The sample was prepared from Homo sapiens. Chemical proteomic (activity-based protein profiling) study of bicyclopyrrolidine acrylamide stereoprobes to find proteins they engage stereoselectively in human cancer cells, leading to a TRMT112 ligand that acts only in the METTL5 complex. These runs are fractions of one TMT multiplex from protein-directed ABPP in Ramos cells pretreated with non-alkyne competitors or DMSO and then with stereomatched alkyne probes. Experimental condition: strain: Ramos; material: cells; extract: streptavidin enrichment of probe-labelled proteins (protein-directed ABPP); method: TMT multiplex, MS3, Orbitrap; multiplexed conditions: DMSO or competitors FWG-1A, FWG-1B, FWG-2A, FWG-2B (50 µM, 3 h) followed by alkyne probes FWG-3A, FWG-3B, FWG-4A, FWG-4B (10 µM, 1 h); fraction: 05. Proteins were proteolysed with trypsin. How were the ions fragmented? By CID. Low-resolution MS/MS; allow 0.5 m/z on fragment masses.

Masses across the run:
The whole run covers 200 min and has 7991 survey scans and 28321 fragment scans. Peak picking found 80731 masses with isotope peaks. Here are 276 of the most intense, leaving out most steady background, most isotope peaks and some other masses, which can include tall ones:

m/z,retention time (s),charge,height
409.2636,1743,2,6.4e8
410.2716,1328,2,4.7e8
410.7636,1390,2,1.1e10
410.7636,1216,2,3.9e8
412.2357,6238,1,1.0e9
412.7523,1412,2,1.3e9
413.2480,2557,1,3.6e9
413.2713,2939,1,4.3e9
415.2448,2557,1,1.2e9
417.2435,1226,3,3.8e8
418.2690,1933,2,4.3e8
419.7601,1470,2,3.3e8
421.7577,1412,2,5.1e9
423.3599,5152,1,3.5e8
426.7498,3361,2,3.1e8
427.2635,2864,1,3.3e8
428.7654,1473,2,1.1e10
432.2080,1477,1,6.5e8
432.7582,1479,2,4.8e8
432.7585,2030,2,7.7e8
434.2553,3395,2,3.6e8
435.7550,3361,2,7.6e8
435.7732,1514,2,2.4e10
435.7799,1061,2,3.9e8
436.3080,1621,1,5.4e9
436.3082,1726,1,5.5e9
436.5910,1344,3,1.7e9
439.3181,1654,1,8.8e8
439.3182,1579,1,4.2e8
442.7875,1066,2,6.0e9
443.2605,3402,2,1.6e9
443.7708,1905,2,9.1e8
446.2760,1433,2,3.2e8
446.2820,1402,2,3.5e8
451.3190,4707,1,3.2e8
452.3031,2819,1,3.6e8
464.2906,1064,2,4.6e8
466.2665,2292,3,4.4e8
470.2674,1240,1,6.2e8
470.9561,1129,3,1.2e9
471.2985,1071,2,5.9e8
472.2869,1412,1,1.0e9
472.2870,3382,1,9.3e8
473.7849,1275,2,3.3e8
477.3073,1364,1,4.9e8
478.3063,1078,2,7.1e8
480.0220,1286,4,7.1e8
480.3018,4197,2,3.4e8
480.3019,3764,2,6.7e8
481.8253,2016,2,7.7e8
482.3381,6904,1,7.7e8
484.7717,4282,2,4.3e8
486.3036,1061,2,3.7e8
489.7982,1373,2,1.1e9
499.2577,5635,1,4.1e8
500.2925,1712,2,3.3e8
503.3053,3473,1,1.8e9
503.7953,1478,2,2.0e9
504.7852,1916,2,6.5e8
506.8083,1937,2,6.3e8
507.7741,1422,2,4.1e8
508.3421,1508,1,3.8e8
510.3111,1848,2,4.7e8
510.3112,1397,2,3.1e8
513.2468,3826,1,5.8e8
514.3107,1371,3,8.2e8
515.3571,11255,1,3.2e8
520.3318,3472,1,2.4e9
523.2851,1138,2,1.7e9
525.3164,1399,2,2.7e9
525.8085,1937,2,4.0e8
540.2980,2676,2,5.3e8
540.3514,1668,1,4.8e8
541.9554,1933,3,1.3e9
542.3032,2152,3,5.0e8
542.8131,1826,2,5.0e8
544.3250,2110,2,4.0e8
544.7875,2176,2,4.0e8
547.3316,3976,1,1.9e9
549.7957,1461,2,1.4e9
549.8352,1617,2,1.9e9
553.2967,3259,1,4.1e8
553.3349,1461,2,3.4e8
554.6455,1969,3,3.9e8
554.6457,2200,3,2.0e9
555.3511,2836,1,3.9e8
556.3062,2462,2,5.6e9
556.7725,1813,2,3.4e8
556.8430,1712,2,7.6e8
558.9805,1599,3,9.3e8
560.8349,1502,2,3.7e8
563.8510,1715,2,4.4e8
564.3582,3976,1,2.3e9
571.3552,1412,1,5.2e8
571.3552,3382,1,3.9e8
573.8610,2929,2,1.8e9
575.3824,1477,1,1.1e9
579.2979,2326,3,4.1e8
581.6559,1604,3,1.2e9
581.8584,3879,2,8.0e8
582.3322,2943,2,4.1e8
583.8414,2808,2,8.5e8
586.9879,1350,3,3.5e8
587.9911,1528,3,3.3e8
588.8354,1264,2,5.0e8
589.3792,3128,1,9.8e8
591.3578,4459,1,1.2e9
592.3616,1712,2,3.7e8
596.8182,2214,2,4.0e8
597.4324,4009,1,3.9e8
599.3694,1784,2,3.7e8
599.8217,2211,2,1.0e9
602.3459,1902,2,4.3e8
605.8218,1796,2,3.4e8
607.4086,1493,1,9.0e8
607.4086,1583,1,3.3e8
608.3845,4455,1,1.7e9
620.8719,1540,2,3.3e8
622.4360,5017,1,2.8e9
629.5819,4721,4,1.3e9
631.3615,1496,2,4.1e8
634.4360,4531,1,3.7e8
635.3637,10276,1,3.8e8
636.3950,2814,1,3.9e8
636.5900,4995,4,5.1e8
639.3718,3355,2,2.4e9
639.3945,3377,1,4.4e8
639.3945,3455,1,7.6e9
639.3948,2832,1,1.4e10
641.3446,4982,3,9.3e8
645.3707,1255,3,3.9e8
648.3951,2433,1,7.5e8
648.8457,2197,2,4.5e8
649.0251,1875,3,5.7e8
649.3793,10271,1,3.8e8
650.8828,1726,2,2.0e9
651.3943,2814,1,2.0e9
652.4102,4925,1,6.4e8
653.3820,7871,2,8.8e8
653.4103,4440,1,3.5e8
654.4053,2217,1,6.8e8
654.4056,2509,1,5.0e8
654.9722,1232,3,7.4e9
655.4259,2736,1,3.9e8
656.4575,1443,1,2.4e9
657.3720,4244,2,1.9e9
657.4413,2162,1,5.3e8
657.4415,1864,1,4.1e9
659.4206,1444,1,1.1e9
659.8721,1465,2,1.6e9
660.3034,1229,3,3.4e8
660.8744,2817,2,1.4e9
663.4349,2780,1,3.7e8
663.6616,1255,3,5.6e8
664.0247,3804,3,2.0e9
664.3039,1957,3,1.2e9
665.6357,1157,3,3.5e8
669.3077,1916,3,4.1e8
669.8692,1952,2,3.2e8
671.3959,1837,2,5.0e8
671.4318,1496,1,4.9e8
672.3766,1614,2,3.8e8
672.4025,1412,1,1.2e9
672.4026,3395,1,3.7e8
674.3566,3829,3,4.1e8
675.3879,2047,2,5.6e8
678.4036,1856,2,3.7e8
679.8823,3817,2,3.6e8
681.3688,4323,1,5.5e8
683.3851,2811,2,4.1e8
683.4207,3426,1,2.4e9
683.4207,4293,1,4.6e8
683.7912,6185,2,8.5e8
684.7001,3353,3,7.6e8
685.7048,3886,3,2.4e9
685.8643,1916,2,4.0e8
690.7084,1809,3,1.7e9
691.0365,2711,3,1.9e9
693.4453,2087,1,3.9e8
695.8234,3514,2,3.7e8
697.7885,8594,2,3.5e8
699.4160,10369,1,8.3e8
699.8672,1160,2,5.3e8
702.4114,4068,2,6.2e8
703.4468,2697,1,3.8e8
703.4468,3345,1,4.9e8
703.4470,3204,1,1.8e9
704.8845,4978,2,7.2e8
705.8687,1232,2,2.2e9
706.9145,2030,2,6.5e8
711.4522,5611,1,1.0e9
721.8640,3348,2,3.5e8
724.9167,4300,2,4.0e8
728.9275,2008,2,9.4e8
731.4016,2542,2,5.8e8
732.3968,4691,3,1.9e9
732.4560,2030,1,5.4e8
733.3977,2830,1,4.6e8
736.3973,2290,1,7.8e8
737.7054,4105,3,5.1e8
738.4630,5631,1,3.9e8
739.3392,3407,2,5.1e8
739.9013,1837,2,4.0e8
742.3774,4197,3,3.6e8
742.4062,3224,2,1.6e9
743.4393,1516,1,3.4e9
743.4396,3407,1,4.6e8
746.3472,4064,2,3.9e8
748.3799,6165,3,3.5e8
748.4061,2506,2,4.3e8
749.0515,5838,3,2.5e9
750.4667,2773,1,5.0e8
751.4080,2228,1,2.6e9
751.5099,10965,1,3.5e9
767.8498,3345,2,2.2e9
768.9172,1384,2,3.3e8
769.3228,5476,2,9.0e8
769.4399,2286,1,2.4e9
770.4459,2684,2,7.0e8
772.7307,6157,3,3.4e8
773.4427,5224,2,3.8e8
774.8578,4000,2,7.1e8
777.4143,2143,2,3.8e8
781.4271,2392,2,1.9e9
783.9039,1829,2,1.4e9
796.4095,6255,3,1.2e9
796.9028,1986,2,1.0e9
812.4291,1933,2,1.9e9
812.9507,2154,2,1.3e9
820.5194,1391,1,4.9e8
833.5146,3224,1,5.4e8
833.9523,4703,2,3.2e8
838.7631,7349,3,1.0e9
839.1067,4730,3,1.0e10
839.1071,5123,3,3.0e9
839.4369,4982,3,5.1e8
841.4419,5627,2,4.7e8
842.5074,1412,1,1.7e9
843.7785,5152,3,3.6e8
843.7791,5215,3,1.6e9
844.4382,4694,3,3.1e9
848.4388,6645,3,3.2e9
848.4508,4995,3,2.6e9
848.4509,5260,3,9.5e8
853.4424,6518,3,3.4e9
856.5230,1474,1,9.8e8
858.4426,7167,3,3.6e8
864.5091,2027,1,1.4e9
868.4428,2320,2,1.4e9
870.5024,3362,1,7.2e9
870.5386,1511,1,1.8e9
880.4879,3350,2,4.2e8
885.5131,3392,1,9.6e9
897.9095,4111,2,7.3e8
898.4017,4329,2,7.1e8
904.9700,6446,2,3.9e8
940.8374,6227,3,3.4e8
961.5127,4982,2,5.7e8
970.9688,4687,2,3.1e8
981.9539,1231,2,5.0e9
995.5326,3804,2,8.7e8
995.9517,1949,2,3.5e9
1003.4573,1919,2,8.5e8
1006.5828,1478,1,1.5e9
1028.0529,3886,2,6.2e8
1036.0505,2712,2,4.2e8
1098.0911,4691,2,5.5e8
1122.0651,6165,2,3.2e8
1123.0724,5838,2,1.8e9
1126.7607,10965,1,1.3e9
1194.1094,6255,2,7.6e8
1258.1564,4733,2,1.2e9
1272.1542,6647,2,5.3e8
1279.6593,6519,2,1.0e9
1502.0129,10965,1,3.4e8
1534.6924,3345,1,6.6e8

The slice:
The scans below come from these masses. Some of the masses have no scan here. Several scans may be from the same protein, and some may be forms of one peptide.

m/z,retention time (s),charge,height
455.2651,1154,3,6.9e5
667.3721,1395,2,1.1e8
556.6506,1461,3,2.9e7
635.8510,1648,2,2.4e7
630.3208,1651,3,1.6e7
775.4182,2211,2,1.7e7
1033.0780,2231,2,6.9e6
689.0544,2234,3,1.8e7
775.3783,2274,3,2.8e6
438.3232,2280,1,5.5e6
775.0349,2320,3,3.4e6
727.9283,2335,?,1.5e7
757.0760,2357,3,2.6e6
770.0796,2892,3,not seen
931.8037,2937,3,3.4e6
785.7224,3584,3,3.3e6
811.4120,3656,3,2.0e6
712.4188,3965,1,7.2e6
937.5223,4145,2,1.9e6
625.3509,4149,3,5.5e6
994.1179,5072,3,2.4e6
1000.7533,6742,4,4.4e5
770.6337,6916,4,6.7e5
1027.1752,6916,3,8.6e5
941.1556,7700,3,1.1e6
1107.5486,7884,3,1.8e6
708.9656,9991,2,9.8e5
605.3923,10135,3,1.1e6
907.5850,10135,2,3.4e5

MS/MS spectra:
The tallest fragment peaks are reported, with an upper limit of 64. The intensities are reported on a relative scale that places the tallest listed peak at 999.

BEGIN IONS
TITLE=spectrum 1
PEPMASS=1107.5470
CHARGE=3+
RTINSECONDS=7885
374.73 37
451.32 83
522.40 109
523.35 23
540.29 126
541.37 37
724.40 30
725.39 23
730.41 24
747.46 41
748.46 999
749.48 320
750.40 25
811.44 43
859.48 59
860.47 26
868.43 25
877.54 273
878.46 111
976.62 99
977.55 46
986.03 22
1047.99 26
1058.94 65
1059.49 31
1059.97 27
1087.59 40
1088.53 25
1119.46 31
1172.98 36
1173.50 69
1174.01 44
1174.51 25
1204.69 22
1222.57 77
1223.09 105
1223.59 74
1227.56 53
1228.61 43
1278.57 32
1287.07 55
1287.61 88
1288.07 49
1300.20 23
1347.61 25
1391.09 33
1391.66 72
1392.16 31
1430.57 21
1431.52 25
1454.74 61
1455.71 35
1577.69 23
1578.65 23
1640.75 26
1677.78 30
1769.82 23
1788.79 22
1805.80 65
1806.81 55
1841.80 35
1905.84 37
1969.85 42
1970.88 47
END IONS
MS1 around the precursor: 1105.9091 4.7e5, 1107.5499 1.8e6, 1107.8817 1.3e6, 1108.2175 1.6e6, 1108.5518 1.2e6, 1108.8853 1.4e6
Rank 1: SLEPLPSSGPDFGGLGEEAEFVEVEPEAK(+304.21) (confidence 99%)
From: Sorting and assembly machinery component 50 homolog (SAMM50, Q9Y512)
Assignments: 374.73 [y4(2+)], 451.32 [y1], 522.40 [y2], 523.35 [y2 iso1], 540.29 [b5], 541.37 [b5 iso1], 724.40 [b7], 730.41 [y4-H2O], 747.46 [b16-H2O(2+)], 748.46 [y4], 749.48 [y4 iso1], 811.44 [b8], 859.48 [y5-H2O], 868.43 [b9], 877.54 [y5], 878.46 [y5 iso1], 976.62 [y6], 977.55 [y6 iso1], 1058.94 [b21(2+)], 1087.59 [y7-H2O], 1088.53 [y7-H2O iso1], 1172.98 [b23(2+)], 1204.69 [y8], 1222.57 [b24(2+)], 1227.56 [b12], 1228.61 [b12 iso1], 1287.07 [b25(2+)], 1454.74 [b15], 1455.71 [b15 iso1], 1640.75 [b17], 1769.82 [b18], 1969.85 [b20], 1970.88 [b20 iso1]

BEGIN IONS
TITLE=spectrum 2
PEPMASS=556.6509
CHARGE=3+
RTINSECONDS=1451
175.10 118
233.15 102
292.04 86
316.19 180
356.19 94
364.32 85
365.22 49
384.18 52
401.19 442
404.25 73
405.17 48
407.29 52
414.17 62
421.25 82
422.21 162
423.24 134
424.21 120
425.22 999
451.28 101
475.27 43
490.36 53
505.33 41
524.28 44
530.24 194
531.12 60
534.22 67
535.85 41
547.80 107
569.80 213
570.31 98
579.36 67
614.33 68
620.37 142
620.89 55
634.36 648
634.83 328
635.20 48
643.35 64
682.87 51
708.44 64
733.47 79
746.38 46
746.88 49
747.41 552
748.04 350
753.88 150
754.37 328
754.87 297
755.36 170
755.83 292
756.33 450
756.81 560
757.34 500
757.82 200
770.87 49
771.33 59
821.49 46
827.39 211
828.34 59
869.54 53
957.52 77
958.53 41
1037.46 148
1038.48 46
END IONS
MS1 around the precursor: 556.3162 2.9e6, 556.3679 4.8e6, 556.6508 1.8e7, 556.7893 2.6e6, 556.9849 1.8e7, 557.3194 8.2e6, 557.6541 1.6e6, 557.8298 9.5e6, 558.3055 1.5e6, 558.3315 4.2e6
Rank 1: (+304.21)-VARPLPAEEPER (confidence 98%)
From: DNA (cytosine-5)-methyltransferase 1 (DNMT1, P26358)
Assignments: 175.10 [y1], 316.19 [b3(2+)], 384.18 [y3-NH3], 401.19 [y3], 404.25 [b1], 414.17 [y7(2+)], 421.25 [b5(2+)], 422.21 [y11(3+)], 475.27 [b2], 505.33 [b7(2+)], 530.24 [y4], 531.12 [y4 iso1], 569.80 [b8(2+)], 614.33 [b3-NH3], 634.36 [b9(2+)], 682.87 [b10(2+)], 747.41 [b11(2+)], 827.39 [y7], 828.34 [y7 iso1], 1037.46 [y9], 1038.48 [y9 iso1]

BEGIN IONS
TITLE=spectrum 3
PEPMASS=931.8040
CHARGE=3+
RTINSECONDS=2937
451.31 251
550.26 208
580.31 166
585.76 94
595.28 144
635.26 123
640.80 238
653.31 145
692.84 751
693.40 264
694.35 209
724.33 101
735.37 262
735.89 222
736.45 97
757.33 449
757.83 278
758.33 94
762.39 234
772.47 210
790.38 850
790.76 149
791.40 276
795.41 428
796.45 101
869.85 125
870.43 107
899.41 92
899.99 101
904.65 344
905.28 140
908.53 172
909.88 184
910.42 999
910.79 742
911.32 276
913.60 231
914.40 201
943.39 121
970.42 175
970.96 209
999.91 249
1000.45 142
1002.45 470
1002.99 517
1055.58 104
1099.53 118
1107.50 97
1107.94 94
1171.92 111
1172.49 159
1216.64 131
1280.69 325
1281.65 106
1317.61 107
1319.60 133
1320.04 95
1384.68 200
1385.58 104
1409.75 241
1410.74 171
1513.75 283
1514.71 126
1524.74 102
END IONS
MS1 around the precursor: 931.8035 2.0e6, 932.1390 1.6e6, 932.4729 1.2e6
Rank 1: (+304.21)-YGQHPPDAVDEPQM(+15.99)LTNEK(+304.21) (confidence 99%)
From: DNA (cytosine-5)-methyltransferase 1 (DNMT1, P26358)
Assignments: 451.31 [y1], 550.26 [b7(2+)], 580.31 [y2], 585.76 [b8(2+)], 635.26 [b9(2+) or b3-H2O], 640.80 [y8(2+)], 653.31 [b3], 692.84 [b10(2+)], 694.35 [y3], 757.83 [b11(2+)], 762.39 [a4], 772.47 [b4-H2O], 790.38 [b4], 795.41 [y4], 796.45 [y4 iso1], 869.85 [b13(2+)], 908.53 [y5], 943.39 [b14(2+)], 999.91 [b15(2+)], 1002.99 [y15(2+)], 1055.58 [y6], 1099.53 [b7], 1107.50 [b17(2+)], 1172.49 [b18(2+)], 1280.69 [y8], 1281.65 [y8 iso1], 1384.68 [b10], 1385.58 [b10 iso1], 1409.75 [y9], 1410.74 [y9 iso1], 1513.75 [b11], 1514.71 [b11 iso1], 1524.74 [y10]

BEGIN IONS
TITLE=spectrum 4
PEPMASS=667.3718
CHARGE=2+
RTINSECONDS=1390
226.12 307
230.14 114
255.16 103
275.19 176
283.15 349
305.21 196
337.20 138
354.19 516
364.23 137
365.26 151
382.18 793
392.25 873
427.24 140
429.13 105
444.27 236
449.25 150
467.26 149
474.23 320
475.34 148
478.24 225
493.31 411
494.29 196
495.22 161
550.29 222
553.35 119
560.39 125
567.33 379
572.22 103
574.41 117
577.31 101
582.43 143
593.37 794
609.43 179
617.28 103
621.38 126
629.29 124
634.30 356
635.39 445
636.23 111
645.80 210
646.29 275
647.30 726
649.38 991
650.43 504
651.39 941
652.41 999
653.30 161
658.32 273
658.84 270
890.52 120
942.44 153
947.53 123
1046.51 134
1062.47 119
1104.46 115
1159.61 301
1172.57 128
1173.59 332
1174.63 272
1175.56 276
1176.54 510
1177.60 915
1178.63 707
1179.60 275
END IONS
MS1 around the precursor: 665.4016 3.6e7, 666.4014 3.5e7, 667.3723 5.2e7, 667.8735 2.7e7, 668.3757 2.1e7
Rank 1: (+304.21)-STGDPQGVIR (confidence 99%)
From: Tyrosine-protein kinase BTK (BTK, Q06187)
Assignments: 364.23 [a1], 392.25 [b1], 427.24 [y4-NH3], 444.27 [y4], 493.31 [b2], 550.29 [b3], 572.22 [y5], 647.30 [b4-H2O], 658.32 [precursor-H2O(2+)], 890.52 [b6], 942.44 [y9], 947.53 [b7], 1046.51 [b8], 1159.61 [b9]

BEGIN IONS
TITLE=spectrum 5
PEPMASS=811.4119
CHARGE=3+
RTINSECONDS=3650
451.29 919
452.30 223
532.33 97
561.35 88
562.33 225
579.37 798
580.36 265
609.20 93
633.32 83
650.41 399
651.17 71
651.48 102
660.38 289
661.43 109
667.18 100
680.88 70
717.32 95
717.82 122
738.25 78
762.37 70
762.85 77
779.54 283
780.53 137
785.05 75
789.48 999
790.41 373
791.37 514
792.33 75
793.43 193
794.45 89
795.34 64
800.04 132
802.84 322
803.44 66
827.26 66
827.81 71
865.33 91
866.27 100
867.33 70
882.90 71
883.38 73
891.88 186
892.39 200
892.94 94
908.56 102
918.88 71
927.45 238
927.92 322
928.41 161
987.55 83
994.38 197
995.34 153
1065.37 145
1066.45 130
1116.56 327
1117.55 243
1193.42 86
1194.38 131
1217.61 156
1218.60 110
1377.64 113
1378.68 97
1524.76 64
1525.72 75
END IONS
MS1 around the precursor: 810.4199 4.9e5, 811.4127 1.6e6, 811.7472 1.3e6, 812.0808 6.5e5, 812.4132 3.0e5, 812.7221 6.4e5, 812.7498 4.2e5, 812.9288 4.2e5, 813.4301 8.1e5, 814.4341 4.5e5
Rank 1: (+304.21)-NIQEPTETC(+57.02)FEEAQK(+304.21) (confidence 99%)
From: Regulator of G-protein signaling 13 (RGS13, O14921)
Assignments: 451.29 [y1], 452.30 [y1 iso1], 532.33 [b2], 561.35 [y2-H2O], 562.33 [y2-NH3], 579.37 [y2], 580.36 [y2 iso1], 609.20 [b8(2+)], 633.32 [y3-NH3], 650.41 [y3], 660.38 [b3], 661.43 [b3 iso1], 762.37 [y4-NH3], 762.85 [b10(2+)], 779.54 [y4], 780.53 [y4 iso1], 789.48 [b4], 790.41 [b4 iso1], 827.26 [b11(2+)], 882.90 [b12-H2O(2+)], 892.39 [b12(2+)], 908.56 [y5], 927.92 [b13(2+)], 987.55 [b6], 1116.56 [b7], 1117.55 [b7 iso1], 1217.61 [b8], 1218.60 [b8 iso1], 1377.64 [b9], 1378.68 [b9 iso1], 1524.76 [b10], 1525.72 [b10 iso1]

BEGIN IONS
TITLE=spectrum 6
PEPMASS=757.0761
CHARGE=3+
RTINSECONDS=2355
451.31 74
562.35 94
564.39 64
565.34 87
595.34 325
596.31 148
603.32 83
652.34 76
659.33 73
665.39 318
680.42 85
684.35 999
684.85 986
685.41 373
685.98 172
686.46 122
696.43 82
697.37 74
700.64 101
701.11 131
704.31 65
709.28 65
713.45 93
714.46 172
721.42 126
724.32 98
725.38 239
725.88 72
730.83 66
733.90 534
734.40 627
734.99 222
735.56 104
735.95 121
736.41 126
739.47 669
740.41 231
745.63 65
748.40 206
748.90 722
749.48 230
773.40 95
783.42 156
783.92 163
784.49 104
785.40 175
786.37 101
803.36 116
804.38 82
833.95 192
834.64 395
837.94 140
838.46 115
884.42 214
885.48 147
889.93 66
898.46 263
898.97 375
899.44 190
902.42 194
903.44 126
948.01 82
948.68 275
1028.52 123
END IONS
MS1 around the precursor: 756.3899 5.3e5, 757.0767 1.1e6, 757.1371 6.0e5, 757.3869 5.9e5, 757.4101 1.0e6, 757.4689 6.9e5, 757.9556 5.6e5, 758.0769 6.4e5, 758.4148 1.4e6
Rank 1: ITC(+57.02)VETVVPEK(+304.21)NPPPER (confidence 99%)
From: Tyrosine-protein kinase BTK (BTK, Q06187)
Assignments: 595.34 [y5], 596.31 [y5 iso1], 603.32 [b5], 684.35 [y9(2+)], 704.31 [b6], 709.28 [y6], 734.40 [y10(2+)], 783.42 [y11(2+)], 785.40 [b7-H2O], 786.37 [b7-H2O iso1], 803.36 [b7], 833.95 [y12(2+)], 837.94 [b12(2+)], 898.97 [y13(2+)], 902.42 [b8], 903.44 [b8 iso1], 948.01 [y14(2+)]

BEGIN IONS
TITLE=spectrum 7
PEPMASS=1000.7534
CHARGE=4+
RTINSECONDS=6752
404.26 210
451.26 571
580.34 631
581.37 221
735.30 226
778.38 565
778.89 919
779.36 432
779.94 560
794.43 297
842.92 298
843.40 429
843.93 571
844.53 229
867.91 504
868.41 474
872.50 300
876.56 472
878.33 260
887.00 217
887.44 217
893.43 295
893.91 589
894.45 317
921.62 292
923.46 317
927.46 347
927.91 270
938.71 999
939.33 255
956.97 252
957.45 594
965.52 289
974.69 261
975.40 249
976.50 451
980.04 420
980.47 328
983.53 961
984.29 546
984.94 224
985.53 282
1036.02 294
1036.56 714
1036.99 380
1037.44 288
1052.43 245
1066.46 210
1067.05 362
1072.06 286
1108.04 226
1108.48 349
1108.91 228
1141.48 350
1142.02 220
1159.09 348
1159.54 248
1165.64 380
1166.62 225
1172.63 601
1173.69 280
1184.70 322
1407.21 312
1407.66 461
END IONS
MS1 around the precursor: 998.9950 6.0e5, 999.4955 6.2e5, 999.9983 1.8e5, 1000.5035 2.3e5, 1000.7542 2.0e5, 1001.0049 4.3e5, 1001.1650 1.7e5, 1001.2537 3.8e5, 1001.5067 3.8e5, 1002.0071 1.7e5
Rank 1: (+304.21)-VSIENM(+15.99)GLYEDLSSAGDITEPHSQALQDVEK(+304.21) (confidence 90%)
From: Fanconi anemia group A protein (FANCA, O15360)
Assignments: 404.26 [b1], 451.26 [y1], 580.34 [y2], 581.37 [y2 iso1], 794.43 [y4], 893.43 [y13(2+)], 965.52 [b15(2+)], 984.94 [b16-H2O(2+)], 1036.02 [y16(2+)], 1108.48 [b18(2+)]

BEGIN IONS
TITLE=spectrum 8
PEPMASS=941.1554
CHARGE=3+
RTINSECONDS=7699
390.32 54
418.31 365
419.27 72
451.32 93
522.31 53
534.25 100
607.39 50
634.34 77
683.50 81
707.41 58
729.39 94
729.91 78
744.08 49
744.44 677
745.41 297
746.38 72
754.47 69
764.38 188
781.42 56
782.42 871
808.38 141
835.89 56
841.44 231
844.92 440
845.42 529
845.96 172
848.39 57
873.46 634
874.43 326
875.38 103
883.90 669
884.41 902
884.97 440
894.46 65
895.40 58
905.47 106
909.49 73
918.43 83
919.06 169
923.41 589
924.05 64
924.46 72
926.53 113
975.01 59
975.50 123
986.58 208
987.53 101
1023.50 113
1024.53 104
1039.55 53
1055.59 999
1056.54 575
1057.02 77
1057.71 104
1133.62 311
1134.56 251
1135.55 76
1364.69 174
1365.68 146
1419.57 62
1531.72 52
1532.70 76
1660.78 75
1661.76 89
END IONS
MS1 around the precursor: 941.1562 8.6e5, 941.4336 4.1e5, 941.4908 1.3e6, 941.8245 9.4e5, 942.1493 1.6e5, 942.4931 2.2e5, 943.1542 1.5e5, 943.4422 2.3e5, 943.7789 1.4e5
Rank 1: (+304.21)-LPPAAGDEPPDPNLFIEPITEER (confidence 99%)
From: Chromodomain-helicase-DNA-binding protein 8 (CHD8, Q9HCK8)
Assignments: 390.32 [a1], 418.31 [b1], 419.27 [b1 iso1], 534.25 [y4], 683.50 [b4], 729.39 [y12(2+)], 744.44 [y6], 745.41 [y6 iso1], 754.47 [b5], 845.42 [b14(2+)], 873.46 [y7], 874.43 [y7 iso1], 884.41 [y15(2+)], 918.43 [b15(2+)], 926.53 [b7], 975.50 [b16(2+)], 986.58 [y8], 987.53 [y8 iso1], 1039.55 [b17(2+)], 1055.59 [b8], 1056.54 [b8 iso1], 1133.62 [y9], 1134.56 [y9 iso1], 1364.69 [b11], 1365.68 [b11 iso1]

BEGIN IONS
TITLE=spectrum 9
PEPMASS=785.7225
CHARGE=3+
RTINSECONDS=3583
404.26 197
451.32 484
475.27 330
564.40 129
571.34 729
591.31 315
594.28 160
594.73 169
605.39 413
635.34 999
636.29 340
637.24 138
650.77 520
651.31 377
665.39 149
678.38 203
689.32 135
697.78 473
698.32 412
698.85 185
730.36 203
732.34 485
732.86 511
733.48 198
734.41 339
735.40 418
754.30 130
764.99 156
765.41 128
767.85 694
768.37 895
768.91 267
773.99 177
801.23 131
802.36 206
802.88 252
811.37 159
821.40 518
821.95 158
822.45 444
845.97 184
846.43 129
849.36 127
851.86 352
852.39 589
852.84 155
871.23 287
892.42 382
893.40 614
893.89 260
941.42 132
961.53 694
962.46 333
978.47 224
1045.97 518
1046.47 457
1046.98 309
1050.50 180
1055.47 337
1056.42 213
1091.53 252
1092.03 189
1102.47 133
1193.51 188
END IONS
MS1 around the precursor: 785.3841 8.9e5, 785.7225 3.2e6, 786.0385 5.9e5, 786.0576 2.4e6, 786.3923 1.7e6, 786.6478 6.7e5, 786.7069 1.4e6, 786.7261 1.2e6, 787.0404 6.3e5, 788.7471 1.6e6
Rank 1: (+304.21)-SQASGPEPELYASVC(+57.02)AQTR (confidence 99%)
From: Signaling threshold-regulating transmembrane adapter 1 (SIT1, Q9Y3P8)
Assignments: 404.26 [y3], 475.27 [y4], 591.31 [b3], 594.28 [b9(2+)], 635.34 [y5], 636.29 [y5 iso1], 650.77 [b10(2+)], 678.38 [b4], 697.78 [y12(2+)], 732.86 [b11(2+)], 734.41 [y6], 735.40 [b5], 768.37 [b12(2+)], 811.37 [b13(2+) or y14(2+)], 821.40 [y7], 892.42 [y8], 941.42 [b15(2+)], 961.53 [b7], 962.46 [b7 iso1], 1055.47 [y9], 1056.42 [y9 iso1]

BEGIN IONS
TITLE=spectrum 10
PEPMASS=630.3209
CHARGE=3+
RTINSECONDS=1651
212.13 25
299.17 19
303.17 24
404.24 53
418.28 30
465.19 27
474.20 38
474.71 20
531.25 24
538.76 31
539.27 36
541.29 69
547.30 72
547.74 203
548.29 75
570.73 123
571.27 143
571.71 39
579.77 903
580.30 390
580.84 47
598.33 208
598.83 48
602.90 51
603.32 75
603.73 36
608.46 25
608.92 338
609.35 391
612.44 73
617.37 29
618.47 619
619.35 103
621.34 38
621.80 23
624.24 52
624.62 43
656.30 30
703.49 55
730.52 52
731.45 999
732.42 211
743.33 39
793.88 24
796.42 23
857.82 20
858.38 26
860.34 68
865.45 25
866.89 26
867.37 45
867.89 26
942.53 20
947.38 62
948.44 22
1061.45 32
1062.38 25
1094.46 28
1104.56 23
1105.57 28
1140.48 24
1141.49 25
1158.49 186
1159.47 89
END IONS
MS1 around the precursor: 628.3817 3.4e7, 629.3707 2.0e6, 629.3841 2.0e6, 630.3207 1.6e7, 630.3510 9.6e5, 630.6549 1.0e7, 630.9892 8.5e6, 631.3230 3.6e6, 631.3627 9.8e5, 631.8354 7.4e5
Rank 1: (+304.21)-LEAIPNSGM(+15.99)DHTQR (confidence 99%)
From: Choline transporter-like protein 1 (SLC44A1, Q8WWI5)
Assignments: 303.17 [y2], 404.24 [y3], 418.28 [b1], 474.20 [y8(2+)], 531.25 [y9(2+)], 541.29 [y4], 547.30 [b2], 570.73 [y10-H2O(2+)], 579.77 [y10(2+)], 617.37 [b9(2+)], 618.47 [b3], 619.35 [b3 iso1], 656.30 [y5], 703.49 [a4], 731.45 [b4], 732.42 [b4 iso1], 743.33 [b11(2+)], 793.88 [b12(2+)], 860.34 [y7], 942.53 [b6], 947.38 [y8], 948.44 [y8 iso1], 1061.45 [y9], 1062.38 [y9 iso1], 1140.48 [y10-H2O], 1141.49 [y10-NH3], 1158.49 [y10], 1159.47 [y10 iso1]

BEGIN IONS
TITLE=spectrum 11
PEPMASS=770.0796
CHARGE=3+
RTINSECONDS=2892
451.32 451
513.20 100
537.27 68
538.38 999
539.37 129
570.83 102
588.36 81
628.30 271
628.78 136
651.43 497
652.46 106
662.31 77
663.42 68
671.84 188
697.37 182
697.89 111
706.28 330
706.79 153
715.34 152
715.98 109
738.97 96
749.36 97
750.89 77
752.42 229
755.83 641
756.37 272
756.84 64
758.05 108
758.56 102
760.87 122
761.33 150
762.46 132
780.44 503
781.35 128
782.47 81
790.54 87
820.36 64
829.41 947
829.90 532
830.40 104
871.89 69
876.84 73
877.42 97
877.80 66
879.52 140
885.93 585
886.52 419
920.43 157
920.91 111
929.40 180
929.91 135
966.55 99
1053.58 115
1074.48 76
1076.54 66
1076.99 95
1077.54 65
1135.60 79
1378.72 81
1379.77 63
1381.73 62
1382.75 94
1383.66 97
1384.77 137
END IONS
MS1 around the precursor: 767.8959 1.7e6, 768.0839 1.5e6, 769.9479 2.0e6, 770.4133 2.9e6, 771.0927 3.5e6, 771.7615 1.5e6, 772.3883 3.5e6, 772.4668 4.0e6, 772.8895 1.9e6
Rank 1: (+304.21)-AVLGHNEDDSSVEISK(+304.21) (confidence 99%)
From: Fanconi anemia group A protein (FANCA, O15360)
Assignments: 451.32 [y1], 513.20 [b7(2+)], 538.38 [y2], 539.37 [y2 iso1], 570.83 [b8(2+)], 588.36 [b3], 628.30 [b9(2+)], 651.43 [y3], 652.46 [y3 iso1], 671.84 [b10(2+)], 697.89 [y10-H2O(2+)], 715.34 [b11(2+)], 755.83 [b12-H2O(2+)], 780.44 [y4], 781.35 [y4 iso1], 820.36 [b13-H2O(2+)], 829.41 [b13(2+)], 876.84 [b14-H2O(2+)], 879.52 [y5], 885.93 [b14(2+)], 920.43 [b15-H2O(2+)], 929.40 [b15(2+)], 966.55 [y6], 1053.58 [y7]

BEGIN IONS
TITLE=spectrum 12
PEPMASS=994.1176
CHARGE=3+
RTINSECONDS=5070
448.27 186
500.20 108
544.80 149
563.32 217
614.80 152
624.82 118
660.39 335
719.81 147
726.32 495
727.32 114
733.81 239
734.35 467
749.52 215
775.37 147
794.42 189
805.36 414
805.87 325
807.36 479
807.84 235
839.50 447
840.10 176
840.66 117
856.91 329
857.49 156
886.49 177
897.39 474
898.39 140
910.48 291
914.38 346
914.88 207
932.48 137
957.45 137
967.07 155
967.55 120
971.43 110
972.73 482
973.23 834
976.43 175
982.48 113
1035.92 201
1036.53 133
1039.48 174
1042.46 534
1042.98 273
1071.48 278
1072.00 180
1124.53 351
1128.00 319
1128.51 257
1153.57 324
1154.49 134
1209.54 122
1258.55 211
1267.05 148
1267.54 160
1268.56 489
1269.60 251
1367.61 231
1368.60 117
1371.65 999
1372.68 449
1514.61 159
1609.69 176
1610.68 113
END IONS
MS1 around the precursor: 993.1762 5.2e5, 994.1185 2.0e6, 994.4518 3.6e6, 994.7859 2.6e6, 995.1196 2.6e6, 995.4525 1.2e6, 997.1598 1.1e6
Rank 1: (+304.21)-C(+57.02)TVEYGEDLPEC(+57.02)VQVYSM(+15.99)GGPNR (confidence 90%)
From: DNA (cytosine-5)-methyltransferase 1 (DNMT1, P26358)
Assignments: 500.20 [y5], 734.35 [y7], 794.42 [b4], 805.36 [y14(2+)], 897.39 [y8], 898.39 [y8 iso1], 910.48 [y16-H2O(2+)], 957.45 [b5], 1042.46 [b15(2+)], 1124.53 [y10], 1258.55 [b8 or y22(2+)], 1371.65 [b9], 1372.68 [b9 iso1], 1609.69 [y14], 1610.68 [y14 iso1]

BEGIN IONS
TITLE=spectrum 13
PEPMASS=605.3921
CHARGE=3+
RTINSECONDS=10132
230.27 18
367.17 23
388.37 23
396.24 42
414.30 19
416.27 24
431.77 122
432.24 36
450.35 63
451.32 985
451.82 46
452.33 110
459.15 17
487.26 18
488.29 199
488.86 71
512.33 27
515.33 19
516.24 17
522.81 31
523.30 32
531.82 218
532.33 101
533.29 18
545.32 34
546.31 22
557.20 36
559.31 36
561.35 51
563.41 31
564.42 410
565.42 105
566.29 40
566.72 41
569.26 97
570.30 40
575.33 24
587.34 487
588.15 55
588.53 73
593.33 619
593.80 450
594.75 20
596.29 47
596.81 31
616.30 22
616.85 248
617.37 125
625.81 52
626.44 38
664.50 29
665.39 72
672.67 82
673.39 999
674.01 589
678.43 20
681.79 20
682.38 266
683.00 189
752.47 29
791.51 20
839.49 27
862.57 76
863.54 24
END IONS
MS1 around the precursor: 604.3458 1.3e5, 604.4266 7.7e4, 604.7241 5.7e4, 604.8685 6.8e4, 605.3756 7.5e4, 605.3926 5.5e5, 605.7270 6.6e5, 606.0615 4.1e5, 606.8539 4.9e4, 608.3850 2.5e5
Rank 1: (+304.21)-LFLIAISSTLK(+304.21) (confidence 99%)
From: Mediator of RNA polymerase II transcription subunit 16 (MED16, Q9Y2X0)
Assignments: 431.77 [b5(2+)], 451.32 [y1], 488.29 [b6(2+)], 512.33 [y7(2+)], 531.82 [b7(2+)], 564.42 [y2], 569.26 [y8(2+)], 575.33 [b8(2+)], 665.39 [y3], 673.39 [b10-H2O(2+)], 678.43 [b3], 682.38 [b10(2+)], 752.47 [y4], 791.51 [b4], 839.49 [y5], 862.57 [b5], 863.54 [b5 iso1]

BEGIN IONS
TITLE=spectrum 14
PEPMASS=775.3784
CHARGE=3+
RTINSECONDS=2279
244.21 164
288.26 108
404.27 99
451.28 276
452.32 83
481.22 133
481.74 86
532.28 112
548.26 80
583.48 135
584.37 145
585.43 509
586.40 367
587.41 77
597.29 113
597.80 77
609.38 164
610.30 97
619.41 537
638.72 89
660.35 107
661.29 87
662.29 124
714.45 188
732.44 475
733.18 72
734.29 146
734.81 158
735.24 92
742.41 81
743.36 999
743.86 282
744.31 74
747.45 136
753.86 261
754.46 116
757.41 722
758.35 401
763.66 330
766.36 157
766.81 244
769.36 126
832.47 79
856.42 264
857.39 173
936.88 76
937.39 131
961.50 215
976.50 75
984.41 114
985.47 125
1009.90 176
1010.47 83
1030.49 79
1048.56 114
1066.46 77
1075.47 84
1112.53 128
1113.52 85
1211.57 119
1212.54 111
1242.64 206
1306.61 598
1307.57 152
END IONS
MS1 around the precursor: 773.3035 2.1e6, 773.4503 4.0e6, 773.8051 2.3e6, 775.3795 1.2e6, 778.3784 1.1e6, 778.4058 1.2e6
Rank 1: (+304.21)-VQEGNESYQQSC(+57.02)GTYLR at M+1 (confidence 75%); alternatively (+304.21)-VQEGNESYQQ(+0.98)SC(+57.02)GTYLR (confidence 10%)
From: B-cell antigen receptor complex-associated protein alpha chain (CD79A, P11912)
Assignments for the first candidate: 288.26 [y2], 404.27 [b1], 451.28 [y3], 452.32 [y3 iso1], 532.28 [b2], 597.29 [b8-H2O(2+)], 609.38 [y5], 638.72 [y10(2+)], 734.81 [b10(2+)], 769.36 [y6], 832.47 [b5], 856.42 [y7], 857.39 [y7 iso1], 937.39 [b14(2+)], 961.50 [b6], 984.41 [y8], 1030.49 [b7-H2O], 1048.56 [b7], 1075.47 [b16(2+)], 1112.53 [y9], 1113.52 [y9 iso1], 1211.57 [b8], 1212.54 [b8 iso1]

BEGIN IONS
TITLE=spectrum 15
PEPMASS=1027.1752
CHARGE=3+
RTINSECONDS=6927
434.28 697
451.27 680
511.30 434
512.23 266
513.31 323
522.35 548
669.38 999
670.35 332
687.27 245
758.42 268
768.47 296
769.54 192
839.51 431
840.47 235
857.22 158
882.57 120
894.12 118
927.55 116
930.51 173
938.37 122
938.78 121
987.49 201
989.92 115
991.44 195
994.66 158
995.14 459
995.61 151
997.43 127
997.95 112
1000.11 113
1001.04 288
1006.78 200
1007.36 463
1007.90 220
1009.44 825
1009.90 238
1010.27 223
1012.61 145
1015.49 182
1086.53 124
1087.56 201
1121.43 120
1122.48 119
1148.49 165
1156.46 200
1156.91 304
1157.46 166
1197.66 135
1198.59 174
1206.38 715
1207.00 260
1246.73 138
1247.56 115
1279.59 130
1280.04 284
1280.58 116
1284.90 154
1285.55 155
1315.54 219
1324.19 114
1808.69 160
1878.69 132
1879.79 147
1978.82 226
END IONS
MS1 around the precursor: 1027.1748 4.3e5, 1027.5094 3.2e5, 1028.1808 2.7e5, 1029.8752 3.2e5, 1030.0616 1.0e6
Rank 1: (+304.21)-EPGVAGGDVC(+57.02)SSDSFNEDIAVFAK(+304.21) (confidence 90%)
From: Homeobox protein Meis2 (MEIS2, O14770)
Assignments: 434.28 [b1], 451.27 [y1], 513.31 [b2-H2O], 522.35 [y2], 669.38 [y3], 670.35 [y3 iso1], 687.27 [b4], 758.42 [b5], 768.47 [y4], 769.54 [y4 iso1], 839.51 [y5], 840.47 [y5 iso1], 987.49 [b8], 997.43 [y15(2+)], 1007.36 [b17(2+)], 1086.53 [b9], 1121.43 [b19(2+)], 1156.91 [b20(2+)], 1206.38 [b21(2+)], 1246.73 [y21(2+) or b10], 1280.04 [b22(2+)], 1315.54 [b23(2+) or b11-H2O]

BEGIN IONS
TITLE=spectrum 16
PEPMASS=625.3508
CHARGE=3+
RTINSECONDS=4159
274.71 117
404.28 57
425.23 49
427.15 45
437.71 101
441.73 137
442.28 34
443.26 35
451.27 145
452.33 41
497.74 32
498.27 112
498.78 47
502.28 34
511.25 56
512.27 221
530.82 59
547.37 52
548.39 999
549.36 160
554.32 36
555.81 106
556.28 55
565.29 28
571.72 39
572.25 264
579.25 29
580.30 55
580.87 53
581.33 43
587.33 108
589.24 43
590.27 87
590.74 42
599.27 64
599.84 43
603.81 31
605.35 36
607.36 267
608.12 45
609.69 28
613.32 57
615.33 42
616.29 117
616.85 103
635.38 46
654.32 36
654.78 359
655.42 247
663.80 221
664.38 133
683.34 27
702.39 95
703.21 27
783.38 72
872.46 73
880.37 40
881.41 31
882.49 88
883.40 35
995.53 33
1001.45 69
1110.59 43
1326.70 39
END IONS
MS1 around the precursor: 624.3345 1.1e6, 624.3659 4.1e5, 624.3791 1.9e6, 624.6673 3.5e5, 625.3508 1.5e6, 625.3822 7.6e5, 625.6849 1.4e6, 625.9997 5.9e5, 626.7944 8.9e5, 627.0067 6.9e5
Rank 1: (+304.21)-YSEVVLDSEPK(+304.21) (confidence 99%)
From: Signaling threshold-regulating transmembrane adapter 1 (SIT1, Q9Y3P8)
Assignments: 274.71 [y2(2+)], 441.73 [b5(2+)], 451.27 [y1], 452.33 [y1 iso1], 498.27 [b6(2+)], 548.39 [y2], 549.36 [y2 iso1], 555.81 [b7(2+)], 587.33 [y8-NH3(2+) or y8-H2O(2+)], 590.27 [b8-H2O(2+)], 599.27 [b8(2+)], 654.78 [b9-H2O(2+)], 663.80 [b9(2+)], 783.38 [b4], 882.49 [b5], 883.40 [b5 iso1], 995.53 [b6], 1110.59 [b7], 1326.70 [b9]

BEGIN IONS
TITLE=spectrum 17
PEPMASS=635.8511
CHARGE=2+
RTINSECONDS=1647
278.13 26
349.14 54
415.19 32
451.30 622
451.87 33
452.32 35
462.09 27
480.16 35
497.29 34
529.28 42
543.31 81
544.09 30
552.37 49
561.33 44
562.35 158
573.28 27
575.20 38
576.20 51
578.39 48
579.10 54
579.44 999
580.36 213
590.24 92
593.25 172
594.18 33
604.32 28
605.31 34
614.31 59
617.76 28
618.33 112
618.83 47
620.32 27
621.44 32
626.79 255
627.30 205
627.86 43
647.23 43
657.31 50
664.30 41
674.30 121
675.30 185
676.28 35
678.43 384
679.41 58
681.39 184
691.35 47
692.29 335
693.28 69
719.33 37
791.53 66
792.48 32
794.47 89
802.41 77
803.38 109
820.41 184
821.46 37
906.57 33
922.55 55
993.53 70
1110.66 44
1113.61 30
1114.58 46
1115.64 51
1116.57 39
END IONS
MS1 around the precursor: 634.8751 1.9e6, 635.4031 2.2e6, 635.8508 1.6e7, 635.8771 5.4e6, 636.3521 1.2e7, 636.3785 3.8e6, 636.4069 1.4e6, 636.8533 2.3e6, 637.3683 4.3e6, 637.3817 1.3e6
Rank 1: YNSDLVQK(+304.21) (confidence 99%)
From: Tyrosine-protein kinase BTK (BTK, Q06187)
Assignments: 278.13 [b2], 451.30 [y1], 462.09 [b4-H2O], 480.16 [b4], 497.29 [y6(2+)], 561.33 [y2-H2O], 562.35 [y2-NH3], 575.20 [b5-H2O], 576.20 [b5-NH3], 579.44 [y2], 580.36 [y2 iso1], 593.25 [b5], 594.18 [b5 iso1], 626.79 [precursor-H2O(2+)], 664.30 [a6], 674.30 [b6-H2O], 675.30 [b6-NH3], 676.28 [b6-NH3 iso1], 678.43 [y3], 679.41 [y3 iso1], 692.29 [b6], 693.28 [b6 iso1], 791.53 [y4], 792.48 [y4 iso1], 802.41 [b7-H2O], 803.38 [b7-NH3], 820.41 [b7], 821.46 [b7 iso1], 906.57 [y5], 993.53 [y6]

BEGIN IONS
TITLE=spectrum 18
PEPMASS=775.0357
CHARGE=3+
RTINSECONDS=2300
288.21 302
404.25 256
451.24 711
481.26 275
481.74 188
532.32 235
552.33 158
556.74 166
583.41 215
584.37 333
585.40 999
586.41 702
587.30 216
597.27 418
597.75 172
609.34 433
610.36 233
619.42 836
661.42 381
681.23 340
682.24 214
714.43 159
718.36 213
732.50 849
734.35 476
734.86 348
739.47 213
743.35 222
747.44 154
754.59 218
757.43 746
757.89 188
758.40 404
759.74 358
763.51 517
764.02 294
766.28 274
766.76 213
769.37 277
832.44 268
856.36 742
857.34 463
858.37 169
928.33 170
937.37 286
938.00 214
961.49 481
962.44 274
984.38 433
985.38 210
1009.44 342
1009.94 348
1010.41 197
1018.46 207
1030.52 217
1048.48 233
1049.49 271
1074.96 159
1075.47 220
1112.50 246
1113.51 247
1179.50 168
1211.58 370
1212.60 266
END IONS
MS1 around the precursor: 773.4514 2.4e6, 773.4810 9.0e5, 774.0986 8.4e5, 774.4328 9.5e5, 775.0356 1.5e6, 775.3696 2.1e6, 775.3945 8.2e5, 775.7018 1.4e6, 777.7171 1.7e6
Rank 1: (+304.21)-VQEGNESYQQSC(+57.02)GTYLR (confidence 99%)
From: B-cell antigen receptor complex-associated protein alpha chain (CD79A, P11912)
Assignments: 288.21 [y2], 404.25 [b1], 451.24 [y3], 532.32 [b2], 552.33 [y4], 556.74 [y9(2+)], 597.27 [b8-H2O(2+)], 609.34 [y5], 661.42 [b3], 718.36 [b4], 734.35 [b10(2+)], 769.37 [y6], 832.44 [b5], 856.36 [y7], 857.34 [y7 iso1], 937.37 [b14(2+)], 961.49 [b6], 962.44 [b6 iso1], 984.38 [y8], 985.38 [y8 iso1], 1009.44 [b15-H2O(2+)], 1018.46 [b15(2+)], 1030.52 [b7-H2O], 1048.48 [b7], 1075.47 [b16(2+)], 1112.50 [y9], 1211.58 [b8], 1212.60 [b8 iso1]

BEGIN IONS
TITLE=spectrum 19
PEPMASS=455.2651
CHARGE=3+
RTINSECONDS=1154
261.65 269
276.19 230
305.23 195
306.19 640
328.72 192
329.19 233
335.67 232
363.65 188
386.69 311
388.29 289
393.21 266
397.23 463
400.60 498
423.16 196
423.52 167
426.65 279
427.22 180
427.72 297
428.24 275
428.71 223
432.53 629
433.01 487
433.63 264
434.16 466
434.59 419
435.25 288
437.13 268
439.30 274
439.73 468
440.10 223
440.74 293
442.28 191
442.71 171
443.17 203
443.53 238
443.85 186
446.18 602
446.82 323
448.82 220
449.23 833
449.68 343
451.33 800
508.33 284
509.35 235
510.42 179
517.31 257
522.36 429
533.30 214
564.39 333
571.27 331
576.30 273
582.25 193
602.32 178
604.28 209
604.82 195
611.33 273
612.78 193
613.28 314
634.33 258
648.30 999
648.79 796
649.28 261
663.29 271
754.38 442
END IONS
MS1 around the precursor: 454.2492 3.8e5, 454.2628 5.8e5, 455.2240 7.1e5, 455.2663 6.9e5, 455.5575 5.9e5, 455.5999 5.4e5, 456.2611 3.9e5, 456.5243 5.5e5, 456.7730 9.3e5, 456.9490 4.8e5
Rank 1: none found

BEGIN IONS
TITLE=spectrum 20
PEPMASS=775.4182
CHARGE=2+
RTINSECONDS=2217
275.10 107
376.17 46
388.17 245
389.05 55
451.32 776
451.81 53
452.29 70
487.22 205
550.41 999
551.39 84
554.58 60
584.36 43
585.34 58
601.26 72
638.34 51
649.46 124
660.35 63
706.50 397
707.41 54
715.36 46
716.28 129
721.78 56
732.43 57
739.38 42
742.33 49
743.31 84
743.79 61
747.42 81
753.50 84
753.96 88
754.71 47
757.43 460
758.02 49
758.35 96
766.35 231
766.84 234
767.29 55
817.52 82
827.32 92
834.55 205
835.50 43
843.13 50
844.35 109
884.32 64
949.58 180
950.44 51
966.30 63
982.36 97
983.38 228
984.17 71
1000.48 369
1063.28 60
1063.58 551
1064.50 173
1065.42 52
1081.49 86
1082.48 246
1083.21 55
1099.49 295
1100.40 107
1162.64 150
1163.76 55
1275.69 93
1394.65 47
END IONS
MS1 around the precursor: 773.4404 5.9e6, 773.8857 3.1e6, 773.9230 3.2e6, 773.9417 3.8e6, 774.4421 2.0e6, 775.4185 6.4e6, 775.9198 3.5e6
Rank 1: NC(+57.02)LVNDQGVVK(+304.21) (confidence 99%)
From: Tyrosine-protein kinase BTK (BTK, Q06187)
Assignments: 275.10 [b2], 388.17 [b3], 389.05 [b3 iso1], 451.32 [y1], 487.22 [b4], 550.41 [y2], 551.39 [y2 iso1], 584.36 [b5-NH3], 601.26 [b5], 638.34 [y9(2+)], 649.46 [y3], 706.50 [y4], 707.41 [y4 iso1], 716.28 [b6], 766.35 [precursor-H2O(2+)], 817.52 [y5-NH3], 827.32 [b7-NH3], 834.55 [y5], 835.50 [y5 iso1], 844.35 [b7], 884.32 [b8-NH3], 949.58 [y6], 950.44 [y6 iso1], 982.36 [b9-H2O], 983.38 [b9-NH3], 1000.48 [b9], 1063.58 [y7], 1064.50 [y7 iso1], 1081.49 [b10-H2O], 1082.48 [b10-NH3], 1099.49 [b10], 1100.40 [b10 iso1], 1162.64 [y8], 1163.76 [y8 iso1], 1275.69 [y9]

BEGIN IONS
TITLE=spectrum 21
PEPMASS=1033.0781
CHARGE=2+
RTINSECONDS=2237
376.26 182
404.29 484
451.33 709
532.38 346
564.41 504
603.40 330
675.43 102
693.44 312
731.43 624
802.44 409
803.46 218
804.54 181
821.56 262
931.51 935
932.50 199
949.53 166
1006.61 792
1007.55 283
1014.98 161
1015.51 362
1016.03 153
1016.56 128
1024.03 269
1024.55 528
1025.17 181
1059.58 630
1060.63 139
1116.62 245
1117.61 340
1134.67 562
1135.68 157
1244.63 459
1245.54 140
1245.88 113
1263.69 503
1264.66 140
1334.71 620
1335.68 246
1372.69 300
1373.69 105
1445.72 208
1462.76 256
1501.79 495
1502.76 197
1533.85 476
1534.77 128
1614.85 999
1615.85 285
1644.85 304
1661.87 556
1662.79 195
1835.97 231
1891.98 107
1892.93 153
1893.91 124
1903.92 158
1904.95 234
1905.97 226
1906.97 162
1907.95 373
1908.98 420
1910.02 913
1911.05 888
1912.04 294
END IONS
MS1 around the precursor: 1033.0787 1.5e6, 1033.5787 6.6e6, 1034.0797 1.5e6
Rank 1: (+304.21)-VQAQAEQGQQELK(+304.21) (confidence 99%)
From: Kinesin-like protein KIFC1 (KIFC1, Q9BW19)
Assignments: 376.26 [a1], 404.29 [b1], 451.33 [y1], 532.38 [b2], 564.41 [y2], 603.40 [b3], 675.43 [y3-H2O], 693.44 [y3], 731.43 [b4], 802.44 [b5], 821.56 [y4], 931.51 [b6], 949.53 [y5], 1006.61 [y6], 1007.55 [y6 iso1], 1024.55 [precursor-H2O(2+)], 1059.58 [b7], 1060.63 [b7 iso1], 1116.62 [b8], 1134.67 [y7], 1135.68 [y7 iso1], 1244.63 [b9], 1245.54 [b9 iso1], 1263.69 [y8], 1264.66 [y8 iso1], 1334.71 [y9], 1335.68 [y9 iso1], 1372.69 [b10], 1373.69 [b10 iso1], 1445.72 [y10-NH3], 1462.76 [y10], 1501.79 [b11], 1502.76 [b11 iso1], 1533.85 [y11], 1534.77 [y11 iso1], 1614.85 [b12], 1615.85 [b12 iso1], 1661.87 [y12], 1662.79 [y12 iso1]

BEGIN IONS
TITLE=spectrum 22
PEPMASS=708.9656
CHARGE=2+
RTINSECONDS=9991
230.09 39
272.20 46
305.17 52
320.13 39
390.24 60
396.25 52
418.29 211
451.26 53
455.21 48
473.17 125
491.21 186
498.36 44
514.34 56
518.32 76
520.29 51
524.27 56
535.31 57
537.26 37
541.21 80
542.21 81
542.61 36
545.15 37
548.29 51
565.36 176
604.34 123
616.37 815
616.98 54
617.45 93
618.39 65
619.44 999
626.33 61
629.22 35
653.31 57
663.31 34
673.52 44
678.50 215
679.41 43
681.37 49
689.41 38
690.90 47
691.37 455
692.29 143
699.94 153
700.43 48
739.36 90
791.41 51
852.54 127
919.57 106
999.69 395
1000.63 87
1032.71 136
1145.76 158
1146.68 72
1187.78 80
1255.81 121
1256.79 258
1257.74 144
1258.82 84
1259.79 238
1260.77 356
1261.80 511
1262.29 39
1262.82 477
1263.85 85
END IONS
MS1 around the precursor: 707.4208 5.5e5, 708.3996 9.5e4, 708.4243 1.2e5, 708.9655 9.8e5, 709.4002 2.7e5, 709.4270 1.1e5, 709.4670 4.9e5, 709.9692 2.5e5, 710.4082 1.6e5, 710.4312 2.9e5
Rank 1: (+304.21)-LFLLQLIPR (confidence 99%)
From: Fanconi anemia group A protein (FANCA, O15360)
Assignments: 272.20 [y2], 390.24 [a1], 418.29 [b1], 498.36 [y4], 548.29 [b2-NH3], 565.36 [b2], 626.33 [y5], 678.50 [b3], 679.41 [b3 iso1], 699.94 [precursor-H2O(2+)], 739.36 [y6], 791.41 [b4], 852.54 [y7], 919.57 [b5], 999.69 [y8], 1000.63 [y8 iso1], 1032.71 [b6], 1145.76 [b7], 1146.68 [b7 iso1]

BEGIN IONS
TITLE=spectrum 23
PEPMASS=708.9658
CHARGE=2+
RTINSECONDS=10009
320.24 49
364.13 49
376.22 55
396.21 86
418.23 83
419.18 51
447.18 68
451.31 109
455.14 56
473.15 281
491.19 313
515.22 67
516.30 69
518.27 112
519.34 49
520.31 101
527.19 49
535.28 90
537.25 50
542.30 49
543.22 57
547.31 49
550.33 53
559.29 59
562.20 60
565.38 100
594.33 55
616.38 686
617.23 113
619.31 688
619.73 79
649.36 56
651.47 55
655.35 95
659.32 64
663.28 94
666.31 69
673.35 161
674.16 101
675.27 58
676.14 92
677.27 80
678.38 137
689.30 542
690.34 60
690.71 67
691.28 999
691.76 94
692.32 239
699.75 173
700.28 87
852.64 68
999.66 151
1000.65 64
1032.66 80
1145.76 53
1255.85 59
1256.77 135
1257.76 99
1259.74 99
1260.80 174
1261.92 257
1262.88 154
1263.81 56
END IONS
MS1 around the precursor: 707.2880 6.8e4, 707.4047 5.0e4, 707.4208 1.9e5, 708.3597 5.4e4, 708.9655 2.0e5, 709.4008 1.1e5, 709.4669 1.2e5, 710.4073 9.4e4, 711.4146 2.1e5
Same precursor as scan 22 and at about the same time. Recurring here: that scan's b1, b2, b3, b6, b7, y7 and y8.
Rank 1: (+304.21)-LFLLQLIPR (confidence 90%)
From: Fanconi anemia group A protein (FANCA, O15360)
Assignments: 418.23 [b1], 537.25 [a2], 547.31 [b2-H2O], 565.38 [b2], 678.38 [b3], 700.28 [precursor-H2O(2+)], 852.64 [y7], 999.66 [y8], 1000.65 [y8 iso1], 1032.66 [b6], 1145.76 [b7]

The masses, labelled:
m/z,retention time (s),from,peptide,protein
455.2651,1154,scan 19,unknown,-
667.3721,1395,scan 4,(+304.21)-STGDPQGVIR,BTK
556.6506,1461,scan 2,(+304.21)-VARPLPAEEPER,DNMT1
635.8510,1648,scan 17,YNSDLVQK(+304.21),BTK
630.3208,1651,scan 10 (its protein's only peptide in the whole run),(+304.21)-LEAIPNSGM(+15.99)DHTQR,SLC44A1 (rests on one peptide)
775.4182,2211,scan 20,NC(+57.02)LVNDQGVVK(+304.21),BTK
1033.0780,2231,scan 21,(+304.21)-VQAQAEQGQQELK(+304.21),KIFC1
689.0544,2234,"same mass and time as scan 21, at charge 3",(+304.21)-VQAQAEQGQQELK(+304.21),KIFC1
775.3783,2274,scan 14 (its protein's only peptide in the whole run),(+304.21)-VQEGNESYQQSC(+57.02)GTYLR at M+1 (uncertain),CD79A (rests on one peptide)
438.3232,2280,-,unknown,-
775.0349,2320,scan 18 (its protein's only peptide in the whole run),(+304.21)-VQEGNESYQQSC(+57.02)GTYLR,CD79A (rests on one peptide)
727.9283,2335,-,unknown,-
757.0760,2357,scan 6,ITC(+57.02)VETVVPEK(+304.21)NPPPER,BTK
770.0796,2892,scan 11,(+304.21)-AVLGHNEDDSSVEISK(+304.21),FANCA
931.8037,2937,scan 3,(+304.21)-YGQHPPDAVDEPQM(+15.99)LTNEK(+304.21),DNMT1
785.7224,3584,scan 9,(+304.21)-SQASGPEPELYASVC(+57.02)AQTR,SIT1
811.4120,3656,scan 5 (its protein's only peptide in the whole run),(+304.21)-NIQEPTETC(+57.02)FEEAQK(+304.21),RGS13 (rests on one peptide)
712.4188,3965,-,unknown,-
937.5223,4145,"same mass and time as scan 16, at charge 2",(+304.21)-YSEVVLDSEPK(+304.21),SIT1
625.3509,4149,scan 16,(+304.21)-YSEVVLDSEPK(+304.21),SIT1
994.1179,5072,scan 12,(+304.21)-C(+57.02)TVEYGEDLPEC(+57.02)VQVYSM(+15.99)GGPNR,DNMT1
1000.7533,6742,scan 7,(+304.21)-VSIENM(+15.99)GLYEDLSSAGDITEPHSQALQDVEK(+304.21),FANCA
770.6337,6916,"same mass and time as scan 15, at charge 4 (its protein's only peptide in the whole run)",(+304.21)-EPGVAGGDVC(+57.02)SSDSFNEDIAVFAK(+304.21),MEIS2 (rests on one peptide)
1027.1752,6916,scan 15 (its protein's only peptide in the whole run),(+304.21)-EPGVAGGDVC(+57.02)SSDSFNEDIAVFAK(+304.21),MEIS2 (rests on one peptide)
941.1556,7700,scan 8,(+304.21)-LPPAAGDEPPDPNLFIEPITEER,CHD8
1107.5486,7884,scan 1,SLEPLPSSGPDFGGLGEEAEFVEVEPEAK(+304.21),SAMM50
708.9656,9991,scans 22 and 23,(+304.21)-LFLLQLIPR,FANCA
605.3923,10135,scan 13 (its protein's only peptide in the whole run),(+304.21)-LFLIAISSTLK(+304.21),MED16 (rests on one peptide)
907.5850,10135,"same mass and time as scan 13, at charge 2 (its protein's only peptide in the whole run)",(+304.21)-LFLIAISSTLK(+304.21),MED16 (rests on one peptide)

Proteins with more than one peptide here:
- Scans 2, 3 and 12: 3 peptides of DNA (cytosine-5)-methyltransferase 1 (DNMT1, P26358). These scans cover residues 213-224, 367-385 and 1060-1082 of its 1616 residues.
- Scans 4, 6, 17 and 20: 4 peptides of Tyrosine-protein kinase BTK (BTK, Q06187). These scans cover residues 61-77, 134-141, 323-332 and 526-536 of its 659 residues.
- Scans 7, 11, 22 and 23: 3 peptides of Fanconi anemia group A protein (FANCA, O15360). These scans cover residues 523-553, 686-701 and 1401-1409 of its 1455 residues.
- Scans 9 and 16: 2 peptides of Signaling threshold-regulating transmembrane adapter 1 (SIT1, Q9Y3P8). These scans cover residues 148-177 of its 196 residues.